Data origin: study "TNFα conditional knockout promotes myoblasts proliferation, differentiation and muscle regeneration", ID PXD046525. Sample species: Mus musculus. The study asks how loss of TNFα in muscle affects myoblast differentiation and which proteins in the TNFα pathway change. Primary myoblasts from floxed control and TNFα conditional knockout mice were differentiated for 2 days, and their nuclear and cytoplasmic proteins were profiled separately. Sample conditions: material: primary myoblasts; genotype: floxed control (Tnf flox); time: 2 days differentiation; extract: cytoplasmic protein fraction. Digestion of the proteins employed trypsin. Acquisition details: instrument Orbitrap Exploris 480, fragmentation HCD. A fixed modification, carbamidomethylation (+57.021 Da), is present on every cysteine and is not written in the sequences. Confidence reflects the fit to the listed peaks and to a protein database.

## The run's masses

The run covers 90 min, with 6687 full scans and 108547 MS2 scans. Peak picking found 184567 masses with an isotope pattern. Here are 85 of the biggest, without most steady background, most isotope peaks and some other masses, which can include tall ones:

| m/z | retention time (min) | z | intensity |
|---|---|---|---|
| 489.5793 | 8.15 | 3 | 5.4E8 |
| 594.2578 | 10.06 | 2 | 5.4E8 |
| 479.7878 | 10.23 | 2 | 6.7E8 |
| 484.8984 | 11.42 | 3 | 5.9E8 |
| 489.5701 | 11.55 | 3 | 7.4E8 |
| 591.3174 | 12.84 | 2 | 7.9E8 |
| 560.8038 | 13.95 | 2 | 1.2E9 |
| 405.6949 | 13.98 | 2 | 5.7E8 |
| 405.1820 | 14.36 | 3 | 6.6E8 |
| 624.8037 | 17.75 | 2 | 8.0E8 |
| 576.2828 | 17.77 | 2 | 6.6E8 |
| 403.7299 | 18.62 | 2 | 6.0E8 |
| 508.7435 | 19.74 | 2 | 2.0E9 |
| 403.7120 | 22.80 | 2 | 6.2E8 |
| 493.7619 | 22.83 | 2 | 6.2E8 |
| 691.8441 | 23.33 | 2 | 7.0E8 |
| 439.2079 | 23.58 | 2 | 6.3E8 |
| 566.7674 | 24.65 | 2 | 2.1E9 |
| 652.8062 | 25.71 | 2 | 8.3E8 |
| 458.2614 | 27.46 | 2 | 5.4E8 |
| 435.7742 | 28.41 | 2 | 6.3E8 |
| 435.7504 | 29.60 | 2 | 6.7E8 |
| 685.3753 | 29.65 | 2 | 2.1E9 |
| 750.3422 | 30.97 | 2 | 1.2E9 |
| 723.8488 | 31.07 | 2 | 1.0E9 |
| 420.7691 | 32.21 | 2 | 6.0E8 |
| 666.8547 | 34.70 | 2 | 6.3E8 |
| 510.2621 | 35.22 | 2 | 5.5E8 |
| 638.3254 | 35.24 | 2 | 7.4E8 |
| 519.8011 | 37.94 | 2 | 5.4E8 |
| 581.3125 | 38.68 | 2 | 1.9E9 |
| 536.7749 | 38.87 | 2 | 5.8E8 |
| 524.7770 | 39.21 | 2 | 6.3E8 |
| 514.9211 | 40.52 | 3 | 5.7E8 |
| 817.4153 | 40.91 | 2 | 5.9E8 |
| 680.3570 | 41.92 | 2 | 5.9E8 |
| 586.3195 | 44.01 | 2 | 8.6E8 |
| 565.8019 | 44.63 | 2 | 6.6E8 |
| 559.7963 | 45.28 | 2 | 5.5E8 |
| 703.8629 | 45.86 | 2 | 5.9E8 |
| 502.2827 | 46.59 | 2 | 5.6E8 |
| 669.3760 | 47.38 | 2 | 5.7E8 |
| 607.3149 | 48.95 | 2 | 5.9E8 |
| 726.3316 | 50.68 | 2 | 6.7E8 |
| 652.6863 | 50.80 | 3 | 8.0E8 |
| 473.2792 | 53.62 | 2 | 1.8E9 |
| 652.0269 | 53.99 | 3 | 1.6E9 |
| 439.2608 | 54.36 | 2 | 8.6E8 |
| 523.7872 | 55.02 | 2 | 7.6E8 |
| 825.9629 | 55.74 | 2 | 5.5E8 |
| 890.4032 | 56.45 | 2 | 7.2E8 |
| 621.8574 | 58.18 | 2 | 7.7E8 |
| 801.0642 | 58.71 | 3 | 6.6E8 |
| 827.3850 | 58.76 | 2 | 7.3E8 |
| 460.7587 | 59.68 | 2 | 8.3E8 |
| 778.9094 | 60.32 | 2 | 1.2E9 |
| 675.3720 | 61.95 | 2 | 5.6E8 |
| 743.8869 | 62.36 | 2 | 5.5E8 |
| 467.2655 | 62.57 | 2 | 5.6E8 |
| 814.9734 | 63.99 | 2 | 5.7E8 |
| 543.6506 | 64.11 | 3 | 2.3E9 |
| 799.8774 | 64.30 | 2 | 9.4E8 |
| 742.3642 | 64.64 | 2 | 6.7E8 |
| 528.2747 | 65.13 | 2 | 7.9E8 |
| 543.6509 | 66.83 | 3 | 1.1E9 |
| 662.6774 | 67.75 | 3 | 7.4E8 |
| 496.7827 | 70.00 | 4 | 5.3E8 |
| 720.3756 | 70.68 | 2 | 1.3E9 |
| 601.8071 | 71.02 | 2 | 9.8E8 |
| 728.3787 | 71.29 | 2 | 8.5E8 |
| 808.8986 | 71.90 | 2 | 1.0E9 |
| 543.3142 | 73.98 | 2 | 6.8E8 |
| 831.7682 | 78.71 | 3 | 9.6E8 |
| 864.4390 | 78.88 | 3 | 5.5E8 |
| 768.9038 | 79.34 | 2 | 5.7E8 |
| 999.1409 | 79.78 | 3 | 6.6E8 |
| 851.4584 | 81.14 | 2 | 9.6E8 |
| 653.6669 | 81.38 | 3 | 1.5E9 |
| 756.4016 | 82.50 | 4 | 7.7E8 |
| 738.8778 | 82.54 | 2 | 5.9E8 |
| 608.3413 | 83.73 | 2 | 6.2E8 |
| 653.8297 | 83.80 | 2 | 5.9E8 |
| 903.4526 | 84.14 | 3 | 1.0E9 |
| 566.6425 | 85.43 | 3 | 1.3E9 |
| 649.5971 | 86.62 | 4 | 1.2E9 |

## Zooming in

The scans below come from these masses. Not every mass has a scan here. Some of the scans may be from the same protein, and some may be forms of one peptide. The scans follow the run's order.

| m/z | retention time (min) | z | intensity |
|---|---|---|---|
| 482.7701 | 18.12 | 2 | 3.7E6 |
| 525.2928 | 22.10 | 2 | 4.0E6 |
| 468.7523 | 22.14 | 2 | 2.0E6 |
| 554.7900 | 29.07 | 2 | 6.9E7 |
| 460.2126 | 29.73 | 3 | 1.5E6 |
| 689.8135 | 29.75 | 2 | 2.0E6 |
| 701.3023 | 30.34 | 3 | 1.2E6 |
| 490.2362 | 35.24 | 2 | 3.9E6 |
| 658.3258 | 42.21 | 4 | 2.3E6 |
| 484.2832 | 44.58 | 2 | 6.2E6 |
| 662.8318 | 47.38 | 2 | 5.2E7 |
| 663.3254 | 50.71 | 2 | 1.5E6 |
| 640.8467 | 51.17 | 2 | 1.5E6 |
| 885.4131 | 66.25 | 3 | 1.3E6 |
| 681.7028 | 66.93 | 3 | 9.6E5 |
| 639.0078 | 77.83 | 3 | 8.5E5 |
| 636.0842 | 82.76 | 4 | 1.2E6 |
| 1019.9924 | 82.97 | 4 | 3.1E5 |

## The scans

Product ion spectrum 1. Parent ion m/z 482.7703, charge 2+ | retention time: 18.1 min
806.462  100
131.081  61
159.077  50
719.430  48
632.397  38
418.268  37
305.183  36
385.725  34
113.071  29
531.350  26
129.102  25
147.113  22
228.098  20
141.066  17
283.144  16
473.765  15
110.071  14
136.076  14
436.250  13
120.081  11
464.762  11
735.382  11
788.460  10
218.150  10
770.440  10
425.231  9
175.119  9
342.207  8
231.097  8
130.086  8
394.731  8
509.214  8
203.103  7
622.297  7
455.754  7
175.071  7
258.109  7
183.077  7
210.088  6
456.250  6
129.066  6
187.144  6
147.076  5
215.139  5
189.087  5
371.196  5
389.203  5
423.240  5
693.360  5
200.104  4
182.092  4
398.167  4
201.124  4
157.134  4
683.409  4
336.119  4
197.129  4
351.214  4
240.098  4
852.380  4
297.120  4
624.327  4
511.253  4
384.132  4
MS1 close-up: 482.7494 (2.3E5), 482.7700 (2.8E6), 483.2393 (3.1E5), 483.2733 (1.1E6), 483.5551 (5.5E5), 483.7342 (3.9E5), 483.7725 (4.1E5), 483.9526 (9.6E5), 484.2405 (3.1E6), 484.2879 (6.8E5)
Peptide: GTSSTILSAK (secure)
From: Large ribosomal subunit protein mL37 (Mrpl37, Q921S7)
Explained peaks: 129.102 (y(1)-H2O), 130.086 (y(1)-NH3), 131.081 (a(2)), 141.066 (b(2)-H2O), 147.076 (SS-CO internal), 147.113 (y(1)), 159.077 (b(2)), 175.071 (SS internal), 187.144 (TI-CO internal), 189.087 (TS internal), 197.129 (TI-H2O internal), 201.124 (y(2)-NH3), 215.139 (TI internal), 218.150 (y(2)), 228.098 (b(3)-H2O), 305.183 (y(3)), 351.214 (y(7)-H2O^2), 389.203 (SSTI internal), 394.731 (y(8)-H2O^2), 418.268 (y(4)), 473.765 (precursor-H2O^2), 531.350 (y(5)), 632.397 (y(6)), 719.430 (y(7)), 806.462 (y(8))

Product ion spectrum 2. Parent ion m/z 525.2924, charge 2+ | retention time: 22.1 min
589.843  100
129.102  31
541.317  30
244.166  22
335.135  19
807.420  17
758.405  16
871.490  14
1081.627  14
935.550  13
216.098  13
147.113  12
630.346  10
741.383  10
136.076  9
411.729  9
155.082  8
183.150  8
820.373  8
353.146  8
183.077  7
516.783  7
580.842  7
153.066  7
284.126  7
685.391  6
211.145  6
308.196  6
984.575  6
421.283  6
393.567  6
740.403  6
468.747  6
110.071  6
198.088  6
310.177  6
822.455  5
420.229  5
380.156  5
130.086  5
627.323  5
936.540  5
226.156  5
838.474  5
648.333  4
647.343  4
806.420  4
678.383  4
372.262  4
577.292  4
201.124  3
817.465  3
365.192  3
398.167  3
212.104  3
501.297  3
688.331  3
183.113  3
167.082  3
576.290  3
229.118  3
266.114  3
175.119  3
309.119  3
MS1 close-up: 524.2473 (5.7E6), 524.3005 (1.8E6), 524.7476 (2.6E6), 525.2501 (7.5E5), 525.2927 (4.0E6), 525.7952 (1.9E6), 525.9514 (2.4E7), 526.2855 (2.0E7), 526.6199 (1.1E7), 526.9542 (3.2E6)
Peptide: LNHYVLYK (probable)
From: 26S proteasome non-ATPase regulatory subunit 3 (Psmd3, P14685)
Explained peaks: 110.071 (immonium H), 129.102 (y(1)-H2O), 130.086 (y(1)-NH3), 136.076 (immonium Y), 147.113 (y(1)), 310.177 (y(2)), 365.192 (b(3)), 411.729 (y(6)^2), 468.747 (y(7)^2), 516.783 (precursor-NH3^2), 627.323 (b(5)), 685.391 (y(5)), 740.403 (b(6)), 822.455 (y(6))

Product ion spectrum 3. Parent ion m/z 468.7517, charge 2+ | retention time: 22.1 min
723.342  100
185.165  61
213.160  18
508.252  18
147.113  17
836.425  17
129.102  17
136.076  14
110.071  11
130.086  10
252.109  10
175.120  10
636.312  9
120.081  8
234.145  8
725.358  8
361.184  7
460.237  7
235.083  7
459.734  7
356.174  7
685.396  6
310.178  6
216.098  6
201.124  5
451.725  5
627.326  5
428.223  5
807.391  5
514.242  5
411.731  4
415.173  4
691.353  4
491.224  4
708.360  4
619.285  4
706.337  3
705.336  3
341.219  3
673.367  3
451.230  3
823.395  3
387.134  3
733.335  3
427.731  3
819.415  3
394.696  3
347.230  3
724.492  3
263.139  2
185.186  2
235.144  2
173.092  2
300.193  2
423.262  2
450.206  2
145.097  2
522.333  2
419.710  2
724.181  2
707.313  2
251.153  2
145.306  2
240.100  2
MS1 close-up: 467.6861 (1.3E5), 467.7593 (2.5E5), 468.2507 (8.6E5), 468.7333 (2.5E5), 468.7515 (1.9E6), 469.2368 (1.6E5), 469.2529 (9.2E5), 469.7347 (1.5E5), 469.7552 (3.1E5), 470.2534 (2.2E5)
Relative to scan 2, the neutral mass is about 113.08 Da lighter. The peaks in common include scan 2's y(1), y(2), y(5) and y(6)^2. Shifted by that mass: scan 2's b(3) to 252.109 (b(2) here), b(5) to 514.242 (b(4) here), b(6) to 627.326 (b(5) here).
Peptide: NHYVLYK (secure)
From: 26S proteasome non-ATPase regulatory subunit 3 (Psmd3, P14685)
Explained peaks: 110.071 (immonium H), 129.102 (y(1)-H2O), 130.086 (y(1)-NH3), 136.076 (immonium Y), 147.113 (y(1)), 235.083 (b(2)-NH3), 252.109 (b(2)), 310.178 (y(2)), 411.731 (y(6)^2), 415.173 (b(3)), 423.262 (y(3)), 460.237 (precursor-NH3^2), 514.242 (b(4)), 522.333 (y(4)), 627.326 (b(5)), 685.396 (y(5))

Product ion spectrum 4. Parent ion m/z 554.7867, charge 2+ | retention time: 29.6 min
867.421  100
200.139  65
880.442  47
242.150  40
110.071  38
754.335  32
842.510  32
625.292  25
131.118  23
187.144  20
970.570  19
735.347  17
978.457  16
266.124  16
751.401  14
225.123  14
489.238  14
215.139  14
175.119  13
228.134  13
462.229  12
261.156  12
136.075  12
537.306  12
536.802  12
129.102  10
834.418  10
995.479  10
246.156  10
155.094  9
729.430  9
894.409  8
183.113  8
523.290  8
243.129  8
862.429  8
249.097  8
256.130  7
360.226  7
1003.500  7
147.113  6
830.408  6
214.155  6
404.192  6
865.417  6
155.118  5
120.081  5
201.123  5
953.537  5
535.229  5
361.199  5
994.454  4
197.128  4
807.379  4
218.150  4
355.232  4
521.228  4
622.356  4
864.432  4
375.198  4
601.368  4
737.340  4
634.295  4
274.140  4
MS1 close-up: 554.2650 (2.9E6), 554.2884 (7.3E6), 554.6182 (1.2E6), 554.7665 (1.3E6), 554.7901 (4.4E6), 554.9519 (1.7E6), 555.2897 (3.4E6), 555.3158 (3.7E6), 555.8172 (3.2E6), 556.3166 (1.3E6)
Peptide: IQLEYSEAR (secure)
From: 26S proteasome non-ATPase regulatory subunit 3 (Psmd3, P14685)
Explained peaks: 136.075 (immonium Y), 175.119 (y(1)), 214.155 (a(2)), 225.123 (b(2)-NH3), 242.150 (b(2)), 246.156 (y(2)), 355.232 (b(3)), 375.198 (y(3)), 462.229 (y(4)), 489.238 (y(8)-H2O^2), 625.292 (y(5)), 754.335 (y(6)), 867.421 (y(7)), 978.457 (y(8)-NH3), 995.479 (y(8))

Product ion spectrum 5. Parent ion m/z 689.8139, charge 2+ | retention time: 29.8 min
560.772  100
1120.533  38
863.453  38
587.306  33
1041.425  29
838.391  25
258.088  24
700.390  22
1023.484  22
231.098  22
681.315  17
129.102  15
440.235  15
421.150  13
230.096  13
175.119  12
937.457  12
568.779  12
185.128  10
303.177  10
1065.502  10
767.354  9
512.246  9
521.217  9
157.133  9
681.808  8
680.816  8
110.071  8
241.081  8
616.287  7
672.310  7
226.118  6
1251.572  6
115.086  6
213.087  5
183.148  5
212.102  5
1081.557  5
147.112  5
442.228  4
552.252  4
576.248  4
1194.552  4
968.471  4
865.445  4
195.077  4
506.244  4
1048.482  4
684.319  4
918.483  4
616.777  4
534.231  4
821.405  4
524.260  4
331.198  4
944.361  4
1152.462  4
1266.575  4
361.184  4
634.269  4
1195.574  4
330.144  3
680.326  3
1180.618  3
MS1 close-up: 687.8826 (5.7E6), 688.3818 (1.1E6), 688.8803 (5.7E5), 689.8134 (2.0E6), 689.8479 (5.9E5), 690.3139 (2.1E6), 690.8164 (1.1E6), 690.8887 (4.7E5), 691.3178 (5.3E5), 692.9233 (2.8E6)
Peptide: EEPCYIFHQR (secure)
From: Large ribosomal subunit protein mL37 (Mrpl37, Q921S7)
Explained peaks: 110.071 (immonium H), 175.119 (y(1)), 231.098 (a(2)), 241.081 (b(2)-H2O), 303.177 (y(2)), 440.235 (y(3)), 512.246 (y(7)^2), 560.772 (y(8)^2), 587.306 (y(4)), 616.287 (y(9)-H2O^2), 616.777 (y(9)-NH3^2), 680.816 (precursor-H2O^2), 700.390 (y(5)), 863.453 (y(6)), 1023.484 (y(7)), 1120.533 (y(8))
Likely co-fragmented peptide: IAEQVASFQEEK, 2+, precursor 689.84. Ions: 147.112 (y(1)), 185.128 (b(2)), 442.228 (b(4)), 680.326 (y(5)), 767.354 (y(6)), 838.391 (y(7))

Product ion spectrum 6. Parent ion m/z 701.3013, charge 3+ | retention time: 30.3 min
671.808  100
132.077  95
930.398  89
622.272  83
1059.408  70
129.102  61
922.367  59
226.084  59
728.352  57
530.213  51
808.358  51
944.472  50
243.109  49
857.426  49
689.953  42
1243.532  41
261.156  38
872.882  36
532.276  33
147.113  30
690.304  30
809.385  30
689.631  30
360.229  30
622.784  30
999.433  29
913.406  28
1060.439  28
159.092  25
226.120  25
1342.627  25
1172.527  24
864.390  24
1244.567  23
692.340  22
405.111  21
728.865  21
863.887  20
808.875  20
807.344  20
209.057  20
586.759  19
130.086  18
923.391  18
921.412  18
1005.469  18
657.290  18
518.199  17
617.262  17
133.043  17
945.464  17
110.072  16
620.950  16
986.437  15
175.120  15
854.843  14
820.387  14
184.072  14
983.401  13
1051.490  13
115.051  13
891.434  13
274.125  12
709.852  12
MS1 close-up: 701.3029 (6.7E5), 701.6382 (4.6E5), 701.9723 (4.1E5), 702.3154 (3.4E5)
Peptide: NQDECIVALHDCN(deam)GDVNK (secure)
From: Ubiquitin-associated protein 2 (Ubap2, Q91VX2)
Explained peaks: 110.072 (immonium H), 129.102 (y(1)-H2O), 130.086 (y(1)-NH3), 133.043 (immonium C(cam)), 147.113 (y(1)), 226.084 (b(2)-NH3), 243.109 (b(2)), 261.156 (y(2)), 274.125 (CI internal), 360.229 (y(3)), 405.111 (DEC internal), 530.213 (y(9)^2), 532.276 (y(5)), 586.759 (y(10)^2), 622.272 (y(11)^2), 671.808 (y(12)^2), 728.352 (y(13)^2), 807.344 (y(7)), 808.358 (y(14)^2), 863.887 (y(15)-H2O^2), 864.390 (y(15)-H2O^2+i), 872.882 (y(15)^2), 922.367 (y(8)), 930.398 (b(8)), 1059.408 (y(9)), 1243.532 (y(11)), 1342.627 (y(12))

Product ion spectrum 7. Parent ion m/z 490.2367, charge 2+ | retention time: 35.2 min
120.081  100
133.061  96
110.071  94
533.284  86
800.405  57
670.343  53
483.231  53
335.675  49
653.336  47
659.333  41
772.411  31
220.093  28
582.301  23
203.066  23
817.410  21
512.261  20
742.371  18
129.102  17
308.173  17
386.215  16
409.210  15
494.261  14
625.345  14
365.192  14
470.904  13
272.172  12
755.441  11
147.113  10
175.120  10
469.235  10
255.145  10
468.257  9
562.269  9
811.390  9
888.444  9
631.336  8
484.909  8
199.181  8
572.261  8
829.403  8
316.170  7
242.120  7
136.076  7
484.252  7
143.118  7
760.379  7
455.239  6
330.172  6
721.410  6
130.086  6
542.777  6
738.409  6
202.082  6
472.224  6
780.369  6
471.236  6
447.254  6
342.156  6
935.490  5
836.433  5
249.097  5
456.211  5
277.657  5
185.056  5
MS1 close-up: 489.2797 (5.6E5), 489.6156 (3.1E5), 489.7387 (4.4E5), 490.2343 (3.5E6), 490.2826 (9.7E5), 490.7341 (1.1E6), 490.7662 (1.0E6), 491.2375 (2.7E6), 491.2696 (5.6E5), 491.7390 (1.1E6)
Peptide: AVHGFFTSN (secure)
From: 26S proteasome non-ATPase regulatory subunit 3 (Psmd3, P14685)
Explained peaks: 110.071 (immonium H), 120.081 (immonium F), 133.061 (y(1)), 143.118 (a(2)), 202.082 (y(2)-H2O), 203.066 (y(2)-NH3), 220.093 (y(2)), 308.173 (b(3)), 330.172 (b(6)^2), 342.156 (HGF internal), 365.192 (b(4)), 512.261 (b(5)), 631.336 (a(6)), 659.333 (b(6)), 742.371 (b(7)-H2O), 760.379 (b(7)), 829.403 (b(8)-H2O)

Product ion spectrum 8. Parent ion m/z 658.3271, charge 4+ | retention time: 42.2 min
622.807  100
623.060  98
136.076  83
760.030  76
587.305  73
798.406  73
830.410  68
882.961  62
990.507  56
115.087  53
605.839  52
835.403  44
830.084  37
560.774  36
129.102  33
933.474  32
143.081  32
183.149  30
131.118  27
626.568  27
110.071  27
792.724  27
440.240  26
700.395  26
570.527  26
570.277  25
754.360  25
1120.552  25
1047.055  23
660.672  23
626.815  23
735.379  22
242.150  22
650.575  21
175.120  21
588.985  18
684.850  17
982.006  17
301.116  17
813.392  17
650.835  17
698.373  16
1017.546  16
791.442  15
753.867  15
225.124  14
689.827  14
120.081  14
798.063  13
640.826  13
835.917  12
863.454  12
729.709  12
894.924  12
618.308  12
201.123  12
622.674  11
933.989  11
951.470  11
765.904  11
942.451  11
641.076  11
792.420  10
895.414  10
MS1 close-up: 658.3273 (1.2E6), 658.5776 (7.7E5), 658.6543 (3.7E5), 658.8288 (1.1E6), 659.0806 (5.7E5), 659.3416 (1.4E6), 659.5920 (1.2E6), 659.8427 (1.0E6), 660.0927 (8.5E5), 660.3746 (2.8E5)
Relative to scan 5, this peptide measures about 1251.67 Da heavier. The peaks in common include scan 5's y(1), y(3), y(4), y(5), y(6), y(8) and y(8)^2.
Peptide: AAPIHEQTLYKEEPCYIFHQR (secure)
From: Large ribosomal subunit protein mL37 (Mrpl37, Q921S7)
Explained peaks: 110.071 (immonium H), 115.087 (a(2)), 120.081 (immonium F), 136.076 (immonium Y), 143.081 (b(2)), 175.120 (y(1)), 440.240 (y(3)), 560.774 (y(8)^2), 570.277 (y(4)-NH3), 587.305 (y(4)), 622.807 (y(19)^4), 623.060 (y(19)^4+i), 689.827 (y(10)^2), 700.395 (y(5)), 753.867 (y(11)^2), 760.030 (y(17)^3), 830.084 (y(19)^3), 830.410 (b(8)-H2O), 835.403 (y(12)^2), 863.454 (y(6)), 933.474 (y(14)-H2O^2), 942.451 (y(14)^2), 1120.552 (y(8))

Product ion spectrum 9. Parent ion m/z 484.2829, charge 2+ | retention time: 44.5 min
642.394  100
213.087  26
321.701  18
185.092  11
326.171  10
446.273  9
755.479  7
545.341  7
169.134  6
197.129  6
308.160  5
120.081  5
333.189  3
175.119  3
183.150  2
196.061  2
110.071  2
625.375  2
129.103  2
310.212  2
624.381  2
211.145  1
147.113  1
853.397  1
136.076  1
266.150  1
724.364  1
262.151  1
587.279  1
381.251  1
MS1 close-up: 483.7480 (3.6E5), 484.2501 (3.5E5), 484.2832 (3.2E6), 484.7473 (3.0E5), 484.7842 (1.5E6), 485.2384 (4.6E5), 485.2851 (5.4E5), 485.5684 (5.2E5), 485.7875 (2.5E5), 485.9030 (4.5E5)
Peptide: DPLPVIASR (secure)
From: Large ribosomal subunit protein mL37 (Mrpl37, Q921S7)
Explained peaks: 169.134 (PV-CO internal), 175.119 (y(1)), 183.150 (PL-CO internal), 185.092 (a(2)), 197.129 (PV internal), 211.145 (PL internal), 213.087 (b(2)), 262.151 (y(2)), 308.160 (b(3)-H2O), 310.212 (LPV internal), 321.701 (y(6)^2), 326.171 (b(3)), 333.189 (y(3)), 381.251 (PVIA internal), 446.273 (y(4)), 545.341 (y(5)), 624.381 (y(6)-H2O), 642.394 (y(6)), 755.479 (y(7))

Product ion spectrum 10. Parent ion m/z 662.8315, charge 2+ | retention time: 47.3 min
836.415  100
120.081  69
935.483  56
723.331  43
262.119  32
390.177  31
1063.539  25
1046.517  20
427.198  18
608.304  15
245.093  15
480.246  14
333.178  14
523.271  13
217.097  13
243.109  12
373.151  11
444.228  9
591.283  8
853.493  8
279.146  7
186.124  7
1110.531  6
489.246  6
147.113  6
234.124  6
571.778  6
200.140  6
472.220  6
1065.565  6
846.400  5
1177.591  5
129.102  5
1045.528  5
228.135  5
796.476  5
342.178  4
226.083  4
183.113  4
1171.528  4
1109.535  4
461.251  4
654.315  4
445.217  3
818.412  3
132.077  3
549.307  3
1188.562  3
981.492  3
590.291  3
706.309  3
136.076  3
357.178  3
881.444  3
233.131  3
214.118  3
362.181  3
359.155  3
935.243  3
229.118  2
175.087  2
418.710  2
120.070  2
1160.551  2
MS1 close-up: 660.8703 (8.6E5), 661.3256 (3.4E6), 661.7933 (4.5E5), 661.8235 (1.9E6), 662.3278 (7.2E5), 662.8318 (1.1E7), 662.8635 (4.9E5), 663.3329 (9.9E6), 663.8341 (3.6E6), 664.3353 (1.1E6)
Peptide: FNQVLDQFGEK (secure)
From: 26S proteasome non-ATPase regulatory subunit 3 (Psmd3, P14685)
Explained peaks: 120.081 (immonium F), 129.102 (y(1)-H2O), 147.113 (y(1)), 200.140 (QV-CO internal), 228.135 (QV internal), 229.118 (LD internal), 234.124 (a(2)), 243.109 (NQ internal), 245.093 (b(2)-NH3), 262.119 (b(2)), 333.178 (y(3)), 342.178 (NQV internal), 357.178 (LDQ internal), 362.181 (a(3)), 373.151 (b(3)-NH3), 390.177 (b(3)), 418.710 (y(7)^2), 461.251 (a(4)), 472.220 (b(4)-NH3), 480.246 (y(4)), 489.246 (b(4)), 523.271 (y(9)-H2O^2), 590.291 (y(5)-H2O), 591.283 (y(5)-NH3), 608.304 (y(5)), 654.315 (precursor-NH3^2), 706.309 (y(6)-NH3), 723.331 (y(6)), 818.412 (y(7)-H2O), 836.415 (y(7)), 935.483 (y(8)), 1045.528 (y(9)-H2O), 1046.517 (y(9)-NH3), 1063.539 (y(9)), 1177.591 (y(10))

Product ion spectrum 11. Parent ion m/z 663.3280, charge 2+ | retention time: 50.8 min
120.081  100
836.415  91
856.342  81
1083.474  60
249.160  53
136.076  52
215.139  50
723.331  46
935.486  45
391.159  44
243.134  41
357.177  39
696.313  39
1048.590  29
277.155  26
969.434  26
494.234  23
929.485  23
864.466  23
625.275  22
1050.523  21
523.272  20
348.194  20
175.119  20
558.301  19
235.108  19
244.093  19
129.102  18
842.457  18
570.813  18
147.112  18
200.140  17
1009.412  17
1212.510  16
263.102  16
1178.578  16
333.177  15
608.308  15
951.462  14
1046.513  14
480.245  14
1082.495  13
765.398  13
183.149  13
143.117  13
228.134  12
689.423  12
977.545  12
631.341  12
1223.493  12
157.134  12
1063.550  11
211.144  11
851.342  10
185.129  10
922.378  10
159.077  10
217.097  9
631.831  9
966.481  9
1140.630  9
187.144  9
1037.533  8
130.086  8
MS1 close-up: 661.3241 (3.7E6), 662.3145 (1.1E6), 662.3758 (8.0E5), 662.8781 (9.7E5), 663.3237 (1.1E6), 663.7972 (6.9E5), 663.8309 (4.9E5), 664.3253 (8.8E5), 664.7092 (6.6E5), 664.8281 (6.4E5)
Relative to scan 10, this peptide measures about 0.99 Da heavier. Shared peaks include that scan's y(1), y(3), y(4), y(5), y(6), y(7), y(8) and y(9). Shifted by that mass: scan 10's y(10) to 1178.578.
Peptide: FN(deam)QVLDQFGEK (probable)
From: 26S proteasome non-ATPase regulatory subunit 3 (Psmd3, P14685)
Explained peaks: 120.081 (immonium F), 129.102 (y(1)-H2O), 130.086 (y(1)-NH3), 147.112 (y(1)), 235.108 (a(2)), 263.102 (b(2)), 333.177 (y(3)), 357.177 (LDQ internal), 391.159 (b(3)), 480.245 (y(4)), 523.272 (y(9)-H2O^2), 608.308 (y(5)), 723.331 (y(6)), 836.415 (y(7)), 935.486 (y(8)), 1046.513 (y(9)-NH3), 1063.550 (y(9)), 1178.578 (y(10))

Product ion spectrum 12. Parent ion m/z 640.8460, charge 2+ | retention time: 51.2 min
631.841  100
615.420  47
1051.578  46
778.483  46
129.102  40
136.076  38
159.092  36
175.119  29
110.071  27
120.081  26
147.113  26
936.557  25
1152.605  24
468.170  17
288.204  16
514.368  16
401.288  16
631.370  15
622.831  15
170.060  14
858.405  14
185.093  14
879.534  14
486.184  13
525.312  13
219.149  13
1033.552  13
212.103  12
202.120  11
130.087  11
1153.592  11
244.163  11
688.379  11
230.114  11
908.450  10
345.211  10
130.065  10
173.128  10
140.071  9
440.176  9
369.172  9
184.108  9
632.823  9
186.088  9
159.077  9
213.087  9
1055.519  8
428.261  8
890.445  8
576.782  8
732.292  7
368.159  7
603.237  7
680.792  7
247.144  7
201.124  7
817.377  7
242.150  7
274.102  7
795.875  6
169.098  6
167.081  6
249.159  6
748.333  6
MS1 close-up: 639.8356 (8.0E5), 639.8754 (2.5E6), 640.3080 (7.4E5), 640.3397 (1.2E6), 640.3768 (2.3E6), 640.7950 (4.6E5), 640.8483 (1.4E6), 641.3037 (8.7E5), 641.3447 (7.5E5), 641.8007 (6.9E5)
Peptide: QTDGTYTLIIR (secure)
From: 26S proteasome non-ATPase regulatory subunit 3 (Psmd3, P14685)
Explained peaks: 136.076 (immonium Y), 159.077 (GT internal), 175.119 (y(1)), 202.120 (a(2)), 212.103 (b(2)-H2O), 213.087 (b(2)-NH3), 230.114 (b(2)), 274.102 (TDG internal), 288.204 (y(2)), 401.288 (y(3)), 486.184 (b(5)-NH3), 514.368 (y(4)), 615.420 (y(5)), 631.841 (precursor-H2O^2), 778.483 (y(6)), 879.534 (y(7)), 936.557 (y(8)), 1033.552 (y(9)-H2O), 1051.578 (y(9))

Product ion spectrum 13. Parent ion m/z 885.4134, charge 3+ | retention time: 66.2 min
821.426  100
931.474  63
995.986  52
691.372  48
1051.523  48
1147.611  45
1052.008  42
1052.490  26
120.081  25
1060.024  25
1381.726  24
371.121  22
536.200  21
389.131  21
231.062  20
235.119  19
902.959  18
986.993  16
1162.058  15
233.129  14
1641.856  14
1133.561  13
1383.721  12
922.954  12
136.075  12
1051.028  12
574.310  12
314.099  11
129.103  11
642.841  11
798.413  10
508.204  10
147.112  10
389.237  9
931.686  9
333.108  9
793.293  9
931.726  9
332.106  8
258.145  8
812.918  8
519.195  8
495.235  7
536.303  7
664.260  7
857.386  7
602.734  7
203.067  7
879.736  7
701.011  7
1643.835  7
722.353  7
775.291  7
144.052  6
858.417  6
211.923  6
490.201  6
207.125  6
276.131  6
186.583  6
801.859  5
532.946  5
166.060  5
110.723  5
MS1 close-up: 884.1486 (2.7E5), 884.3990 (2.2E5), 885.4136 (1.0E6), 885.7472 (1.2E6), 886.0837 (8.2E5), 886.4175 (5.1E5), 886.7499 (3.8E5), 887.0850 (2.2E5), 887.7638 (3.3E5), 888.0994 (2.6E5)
Peptide: DDTGFQEGYPYPHPHTLYFLEK (secure)
From: Large ribosomal subunit protein mL37 (Mrpl37, Q921S7)
Explained peaks: 120.081 (immonium F), 129.103 (y(1)-H2O), 136.075 (immonium Y), 147.112 (y(1)), 203.067 (a(2)), 207.125 (PH-CO internal), 231.062 (b(2)), 235.119 (PH internal), 258.145 (y(2)-H2O), 314.099 (b(3)-H2O), 332.106 (b(3)), 371.121 (b(4)-H2O), 389.131 (b(4)), 389.237 (y(3)), 495.235 (PYPH internal), 508.204 (a(5)), 536.200 (b(5)), 536.303 (y(4)), 574.310 (y(9)^2), 642.841 (y(10)^2), 664.260 (b(6)), 691.372 (y(11)^2), 775.291 (b(7)-H2O), 793.293 (b(7)), 812.918 (y(13)-NH3^2), 821.426 (y(13)^2), 879.736 (precursor-NH3^3), 902.959 (y(14)^2), 922.954 (y(15)-NH3^2), 931.474 (y(15)^2), 986.993 (y(16)-H2O^2), 995.986 (y(16)^2), 1051.028 (y(17)-H2O^2), 1051.523 (y(17)-NH3^2), 1060.024 (y(17)^2), 1133.561 (y(18)^2), 1147.611 (y(9)), 1162.058 (y(19)^2), 1381.726 (y(11)), 1641.856 (y(13))

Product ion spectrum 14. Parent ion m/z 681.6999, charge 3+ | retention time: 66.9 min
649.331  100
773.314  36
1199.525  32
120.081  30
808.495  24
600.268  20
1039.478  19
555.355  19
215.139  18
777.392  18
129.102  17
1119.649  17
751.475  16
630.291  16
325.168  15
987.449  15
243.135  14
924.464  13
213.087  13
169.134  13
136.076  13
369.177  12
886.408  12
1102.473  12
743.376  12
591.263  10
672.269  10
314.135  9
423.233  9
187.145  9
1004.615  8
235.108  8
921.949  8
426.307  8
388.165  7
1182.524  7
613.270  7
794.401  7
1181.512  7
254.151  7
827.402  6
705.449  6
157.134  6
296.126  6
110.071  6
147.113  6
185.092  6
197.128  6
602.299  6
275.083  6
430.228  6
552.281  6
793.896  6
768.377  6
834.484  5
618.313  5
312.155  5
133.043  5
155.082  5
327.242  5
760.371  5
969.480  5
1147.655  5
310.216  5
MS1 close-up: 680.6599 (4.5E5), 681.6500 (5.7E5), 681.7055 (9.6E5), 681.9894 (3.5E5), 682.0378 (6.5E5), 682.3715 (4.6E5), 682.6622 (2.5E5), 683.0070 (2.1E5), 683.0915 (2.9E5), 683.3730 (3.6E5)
Peptide: KVVVEPVGPVDFQPETFR (secure)
From: Large ribosomal subunit protein mL37 (Mrpl37, Q921S7)
Explained peaks: 120.081 (immonium F), 155.082 (GP internal), 169.134 (PV-CO internal), 197.128 (PV internal), 254.151 (PVG internal), 310.216 (b(3)-NH3), 312.155 (PVD internal), 325.168 (y(5)^2), 327.242 (b(3)), 369.177 (GPVD internal), 423.233 (y(3)), 426.307 (b(4)), 552.281 (y(4)), 555.355 (b(5)), 618.313 (y(10)^2), 649.331 (y(5)), 751.475 (b(7)), 760.371 (y(6)-NH3), 777.392 (y(6)), 808.495 (b(8)), 924.464 (y(7)), 1004.615 (b(10)), 1039.478 (y(8)), 1119.649 (b(11))
Likely co-fragmented peptide: LEICNLTPDTLTCDSYK, 3+, precursor 681.65. Ions: 147.113 (y(1)), 243.135 (b(2)), 630.291 (b(5)), 672.269 (y(5)), 743.376 (b(6)), 773.314 (y(6)), 987.449 (y(8)), 1102.473 (y(9)), 1199.525 (y(10))

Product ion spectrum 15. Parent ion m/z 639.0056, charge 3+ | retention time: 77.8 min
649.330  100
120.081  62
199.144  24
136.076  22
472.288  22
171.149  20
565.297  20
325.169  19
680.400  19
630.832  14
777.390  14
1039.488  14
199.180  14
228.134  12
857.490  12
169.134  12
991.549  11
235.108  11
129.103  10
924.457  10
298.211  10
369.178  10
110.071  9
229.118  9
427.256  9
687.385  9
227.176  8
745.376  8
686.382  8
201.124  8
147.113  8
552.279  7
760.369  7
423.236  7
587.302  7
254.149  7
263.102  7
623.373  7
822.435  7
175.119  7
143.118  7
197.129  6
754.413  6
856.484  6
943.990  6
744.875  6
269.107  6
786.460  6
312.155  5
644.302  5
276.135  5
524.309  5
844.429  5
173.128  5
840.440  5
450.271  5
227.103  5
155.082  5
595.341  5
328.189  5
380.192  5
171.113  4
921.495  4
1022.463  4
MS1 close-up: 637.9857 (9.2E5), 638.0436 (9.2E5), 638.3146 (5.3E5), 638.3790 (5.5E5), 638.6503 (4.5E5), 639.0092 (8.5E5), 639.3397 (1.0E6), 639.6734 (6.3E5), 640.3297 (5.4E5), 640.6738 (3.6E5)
Relative to scan 14, the neutral mass is about 128.08 Da lighter. Recurring here: scan 14's y(3), y(4), y(5), y(5)^2, y(6), y(7) and y(8). Moved by the same mass: that scan's b(8) to 680.400 (b(7) here), b(11) to 991.549 (b(10) here).
Peptide: VVVEPVGPVDFQPETFR (secure)
From: Large ribosomal subunit protein mL37 (Mrpl37, Q921S7)
Explained peaks: 120.081 (immonium F), 155.082 (GP internal), 169.134 (PV-CO internal), 171.149 (a(2)), 175.119 (y(1)), 197.129 (PV internal), 199.144 (b(2)), 201.124 (VE-CO internal), 227.103 (EP internal), 229.118 (VE internal), 235.108 (DF-CO internal), 254.149 (PVG internal), 263.102 (DF internal), 276.135 (FQ internal), 298.211 (b(3)), 312.155 (PVD internal), 325.169 (y(5)^2), 328.189 (VVE internal), 369.178 (GPVD internal), 380.192 (y(6)-H2O^2), 423.236 (y(3)), 427.256 (b(4)), 450.271 (PVGPV internal), 524.309 (b(5)), 552.279 (y(4)), 565.297 (PVGPVD internal), 623.373 (b(6)), 649.330 (y(5)), 680.400 (b(7)), 744.875 (y(13)^2), 745.376 (y(13)^2+i), 760.369 (y(6)-NH3), 777.390 (y(6)), 924.457 (y(7)), 991.549 (b(10)), 1022.463 (y(8)-NH3), 1039.488 (y(8))

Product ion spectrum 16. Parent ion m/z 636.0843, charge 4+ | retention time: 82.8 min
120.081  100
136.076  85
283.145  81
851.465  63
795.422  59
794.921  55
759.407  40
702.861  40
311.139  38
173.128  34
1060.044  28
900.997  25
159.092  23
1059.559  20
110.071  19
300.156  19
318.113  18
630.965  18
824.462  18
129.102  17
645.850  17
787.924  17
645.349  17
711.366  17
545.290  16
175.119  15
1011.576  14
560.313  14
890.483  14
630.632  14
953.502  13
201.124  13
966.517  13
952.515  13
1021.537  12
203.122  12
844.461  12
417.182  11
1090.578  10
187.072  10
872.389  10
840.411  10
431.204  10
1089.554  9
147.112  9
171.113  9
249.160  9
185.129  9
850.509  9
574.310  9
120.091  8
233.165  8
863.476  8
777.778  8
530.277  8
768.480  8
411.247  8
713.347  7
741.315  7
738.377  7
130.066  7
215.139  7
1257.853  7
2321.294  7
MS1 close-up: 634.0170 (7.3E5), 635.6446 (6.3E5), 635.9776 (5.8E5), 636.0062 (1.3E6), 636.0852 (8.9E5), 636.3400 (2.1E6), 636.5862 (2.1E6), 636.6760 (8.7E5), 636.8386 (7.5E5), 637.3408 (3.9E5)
Peptide: FYIGEMVLAIDSIHQLHYVHR (secure)
From: Serine/threonine-protein kinase MRCK beta (Cdc42bpb, Q7TT50)
Explained peaks: 110.071 (immonium H), 120.081 (immonium F), 136.076 (immonium Y), 171.113 (IG internal), 173.128 (SI-CO internal), 175.119 (y(1)), 185.129 (LA internal), 187.072 (GE internal), 201.124 (SI internal), 283.145 (a(2)), 300.156 (IGE internal), 311.139 (b(2)), 318.113 (GEM internal), 411.247 (y(3)), 417.182 (GEMV internal), 530.277 (y(13)^3), 545.290 (y(8)^2), 574.310 (y(4)), 645.349 (y(10)^2), 645.850 (y(10)^2+i), 702.861 (y(11)^2), 711.366 (y(5)), 759.407 (y(12)^2), 794.921 (y(13)^2), 795.422 (y(13)^2+i), 824.462 (y(6)), 851.465 (y(14)^2), 900.997 (y(15)^2), 952.515 (y(7)), 966.517 (y(16)^2), 1059.559 (y(18)^2)

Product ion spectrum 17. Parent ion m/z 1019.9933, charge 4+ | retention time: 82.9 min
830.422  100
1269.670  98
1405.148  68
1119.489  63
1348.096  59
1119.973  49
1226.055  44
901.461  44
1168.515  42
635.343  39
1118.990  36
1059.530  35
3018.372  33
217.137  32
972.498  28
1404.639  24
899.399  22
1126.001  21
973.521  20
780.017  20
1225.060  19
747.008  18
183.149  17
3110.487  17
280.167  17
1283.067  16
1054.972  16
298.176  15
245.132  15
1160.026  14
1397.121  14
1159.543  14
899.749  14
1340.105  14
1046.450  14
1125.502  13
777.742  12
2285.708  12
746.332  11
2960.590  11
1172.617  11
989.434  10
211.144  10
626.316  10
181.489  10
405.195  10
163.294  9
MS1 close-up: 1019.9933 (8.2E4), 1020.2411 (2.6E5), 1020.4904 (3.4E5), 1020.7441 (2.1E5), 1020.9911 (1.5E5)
Peptide: MISNPTNFNHVAHMGPGDGMQVLMDLPLSAAPTVQEEK (probable)
From: Serine/threonine-protein kinase MRCK beta (Cdc42bpb, Q7TT50)
Explained peaks: 183.149 (LP-CO internal), 211.144 (LP internal), 217.137 (a(2)), 245.132 (b(2)), 280.167 (PLS-H2O internal), 298.176 (PLS internal), 405.195 (y(3)), 635.343 (y(12)^2), 746.332 (b(21)^3), 830.422 (y(7)), 901.461 (y(8)), 972.498 (y(9)), 989.434 (b(19)^2), 1046.450 (b(20)-NH3^2), 1054.972 (b(20)^2), 1059.530 (y(10)), 1118.990 (b(21)^2), 1119.489 (b(21)^2+i), 1160.026 (b(22)-NH3^2), 1168.515 (b(22)^2), 1172.617 (y(11)), 1225.060 (b(23)^2), 1269.670 (y(12)), 1348.096 (b(25)^2), 1404.639 (b(26)^2), 1405.148 (b(26)^2+i), 3018.372 (b(28))

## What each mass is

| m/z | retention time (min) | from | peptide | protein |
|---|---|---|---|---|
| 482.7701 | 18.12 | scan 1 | GTSSTILSAK | Mrpl37 |
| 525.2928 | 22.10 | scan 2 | LNHYVLYK | Psmd3 |
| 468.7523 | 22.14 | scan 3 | NHYVLYK | Psmd3 |
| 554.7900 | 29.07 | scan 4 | IQLEYSEAR | Psmd3 |
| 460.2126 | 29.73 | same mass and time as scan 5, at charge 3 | EEPCYIFHQR | Mrpl37 |
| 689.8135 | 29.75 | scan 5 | EEPCYIFHQR | Mrpl37 |
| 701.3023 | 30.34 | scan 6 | NQDECIVALHDCN(deam)GDVNK | Ubap2 |
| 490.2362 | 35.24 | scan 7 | AVHGFFTSN | Psmd3 |
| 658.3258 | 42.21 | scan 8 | AAPIHEQTLYKEEPCYIFHQR | Mrpl37 |
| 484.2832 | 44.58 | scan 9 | DPLPVIASR | Mrpl37 |
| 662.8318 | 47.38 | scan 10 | FNQVLDQFGEK | Psmd3 |
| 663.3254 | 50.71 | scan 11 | FN(deam)QVLDQFGEK | Psmd3 |
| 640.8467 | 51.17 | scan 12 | QTDGTYTLIIR | Psmd3 |
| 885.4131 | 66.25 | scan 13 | DDTGFQEGYPYPHPHTLYFLEK | Mrpl37 |
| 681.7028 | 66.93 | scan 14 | KVVVEPVGPVDFQPETFR | Mrpl37 |
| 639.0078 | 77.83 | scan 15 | VVVEPVGPVDFQPETFR | Mrpl37 |
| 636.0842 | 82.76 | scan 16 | FYIGEMVLAIDSIHQLHYVHR | Cdc42bpb |
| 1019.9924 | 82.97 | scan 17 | MISNPTNFNHVAHMGPGDGMQVLMDLPLSAAPTVQEEK | Cdc42bpb |

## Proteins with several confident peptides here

- Scans 1, 5, 8, 9, 13, 14 and 15: 7 peptides of Large ribosomal subunit protein mL37 (Mrpl37, Q921S7). These scans cover residues 90-110, 224-242, 275-296 and 395-412 of its 423 residues.
- Scans 2, 3, 4, 7, 10, 11 and 12: 6 peptides of 26S proteasome non-ATPase regulatory subunit 3 (Psmd3, P14685). These scans cover residues 104-120, 294-302, 371-381 and 383-393 of its 530 residues.
- Scans 16 and 17: 2 peptides of Serine/threonine-protein kinase MRCK beta (Cdc42bpb, Q7TT50). These scans cover residues 179-199 and 1584-1621 of its 1713 residues.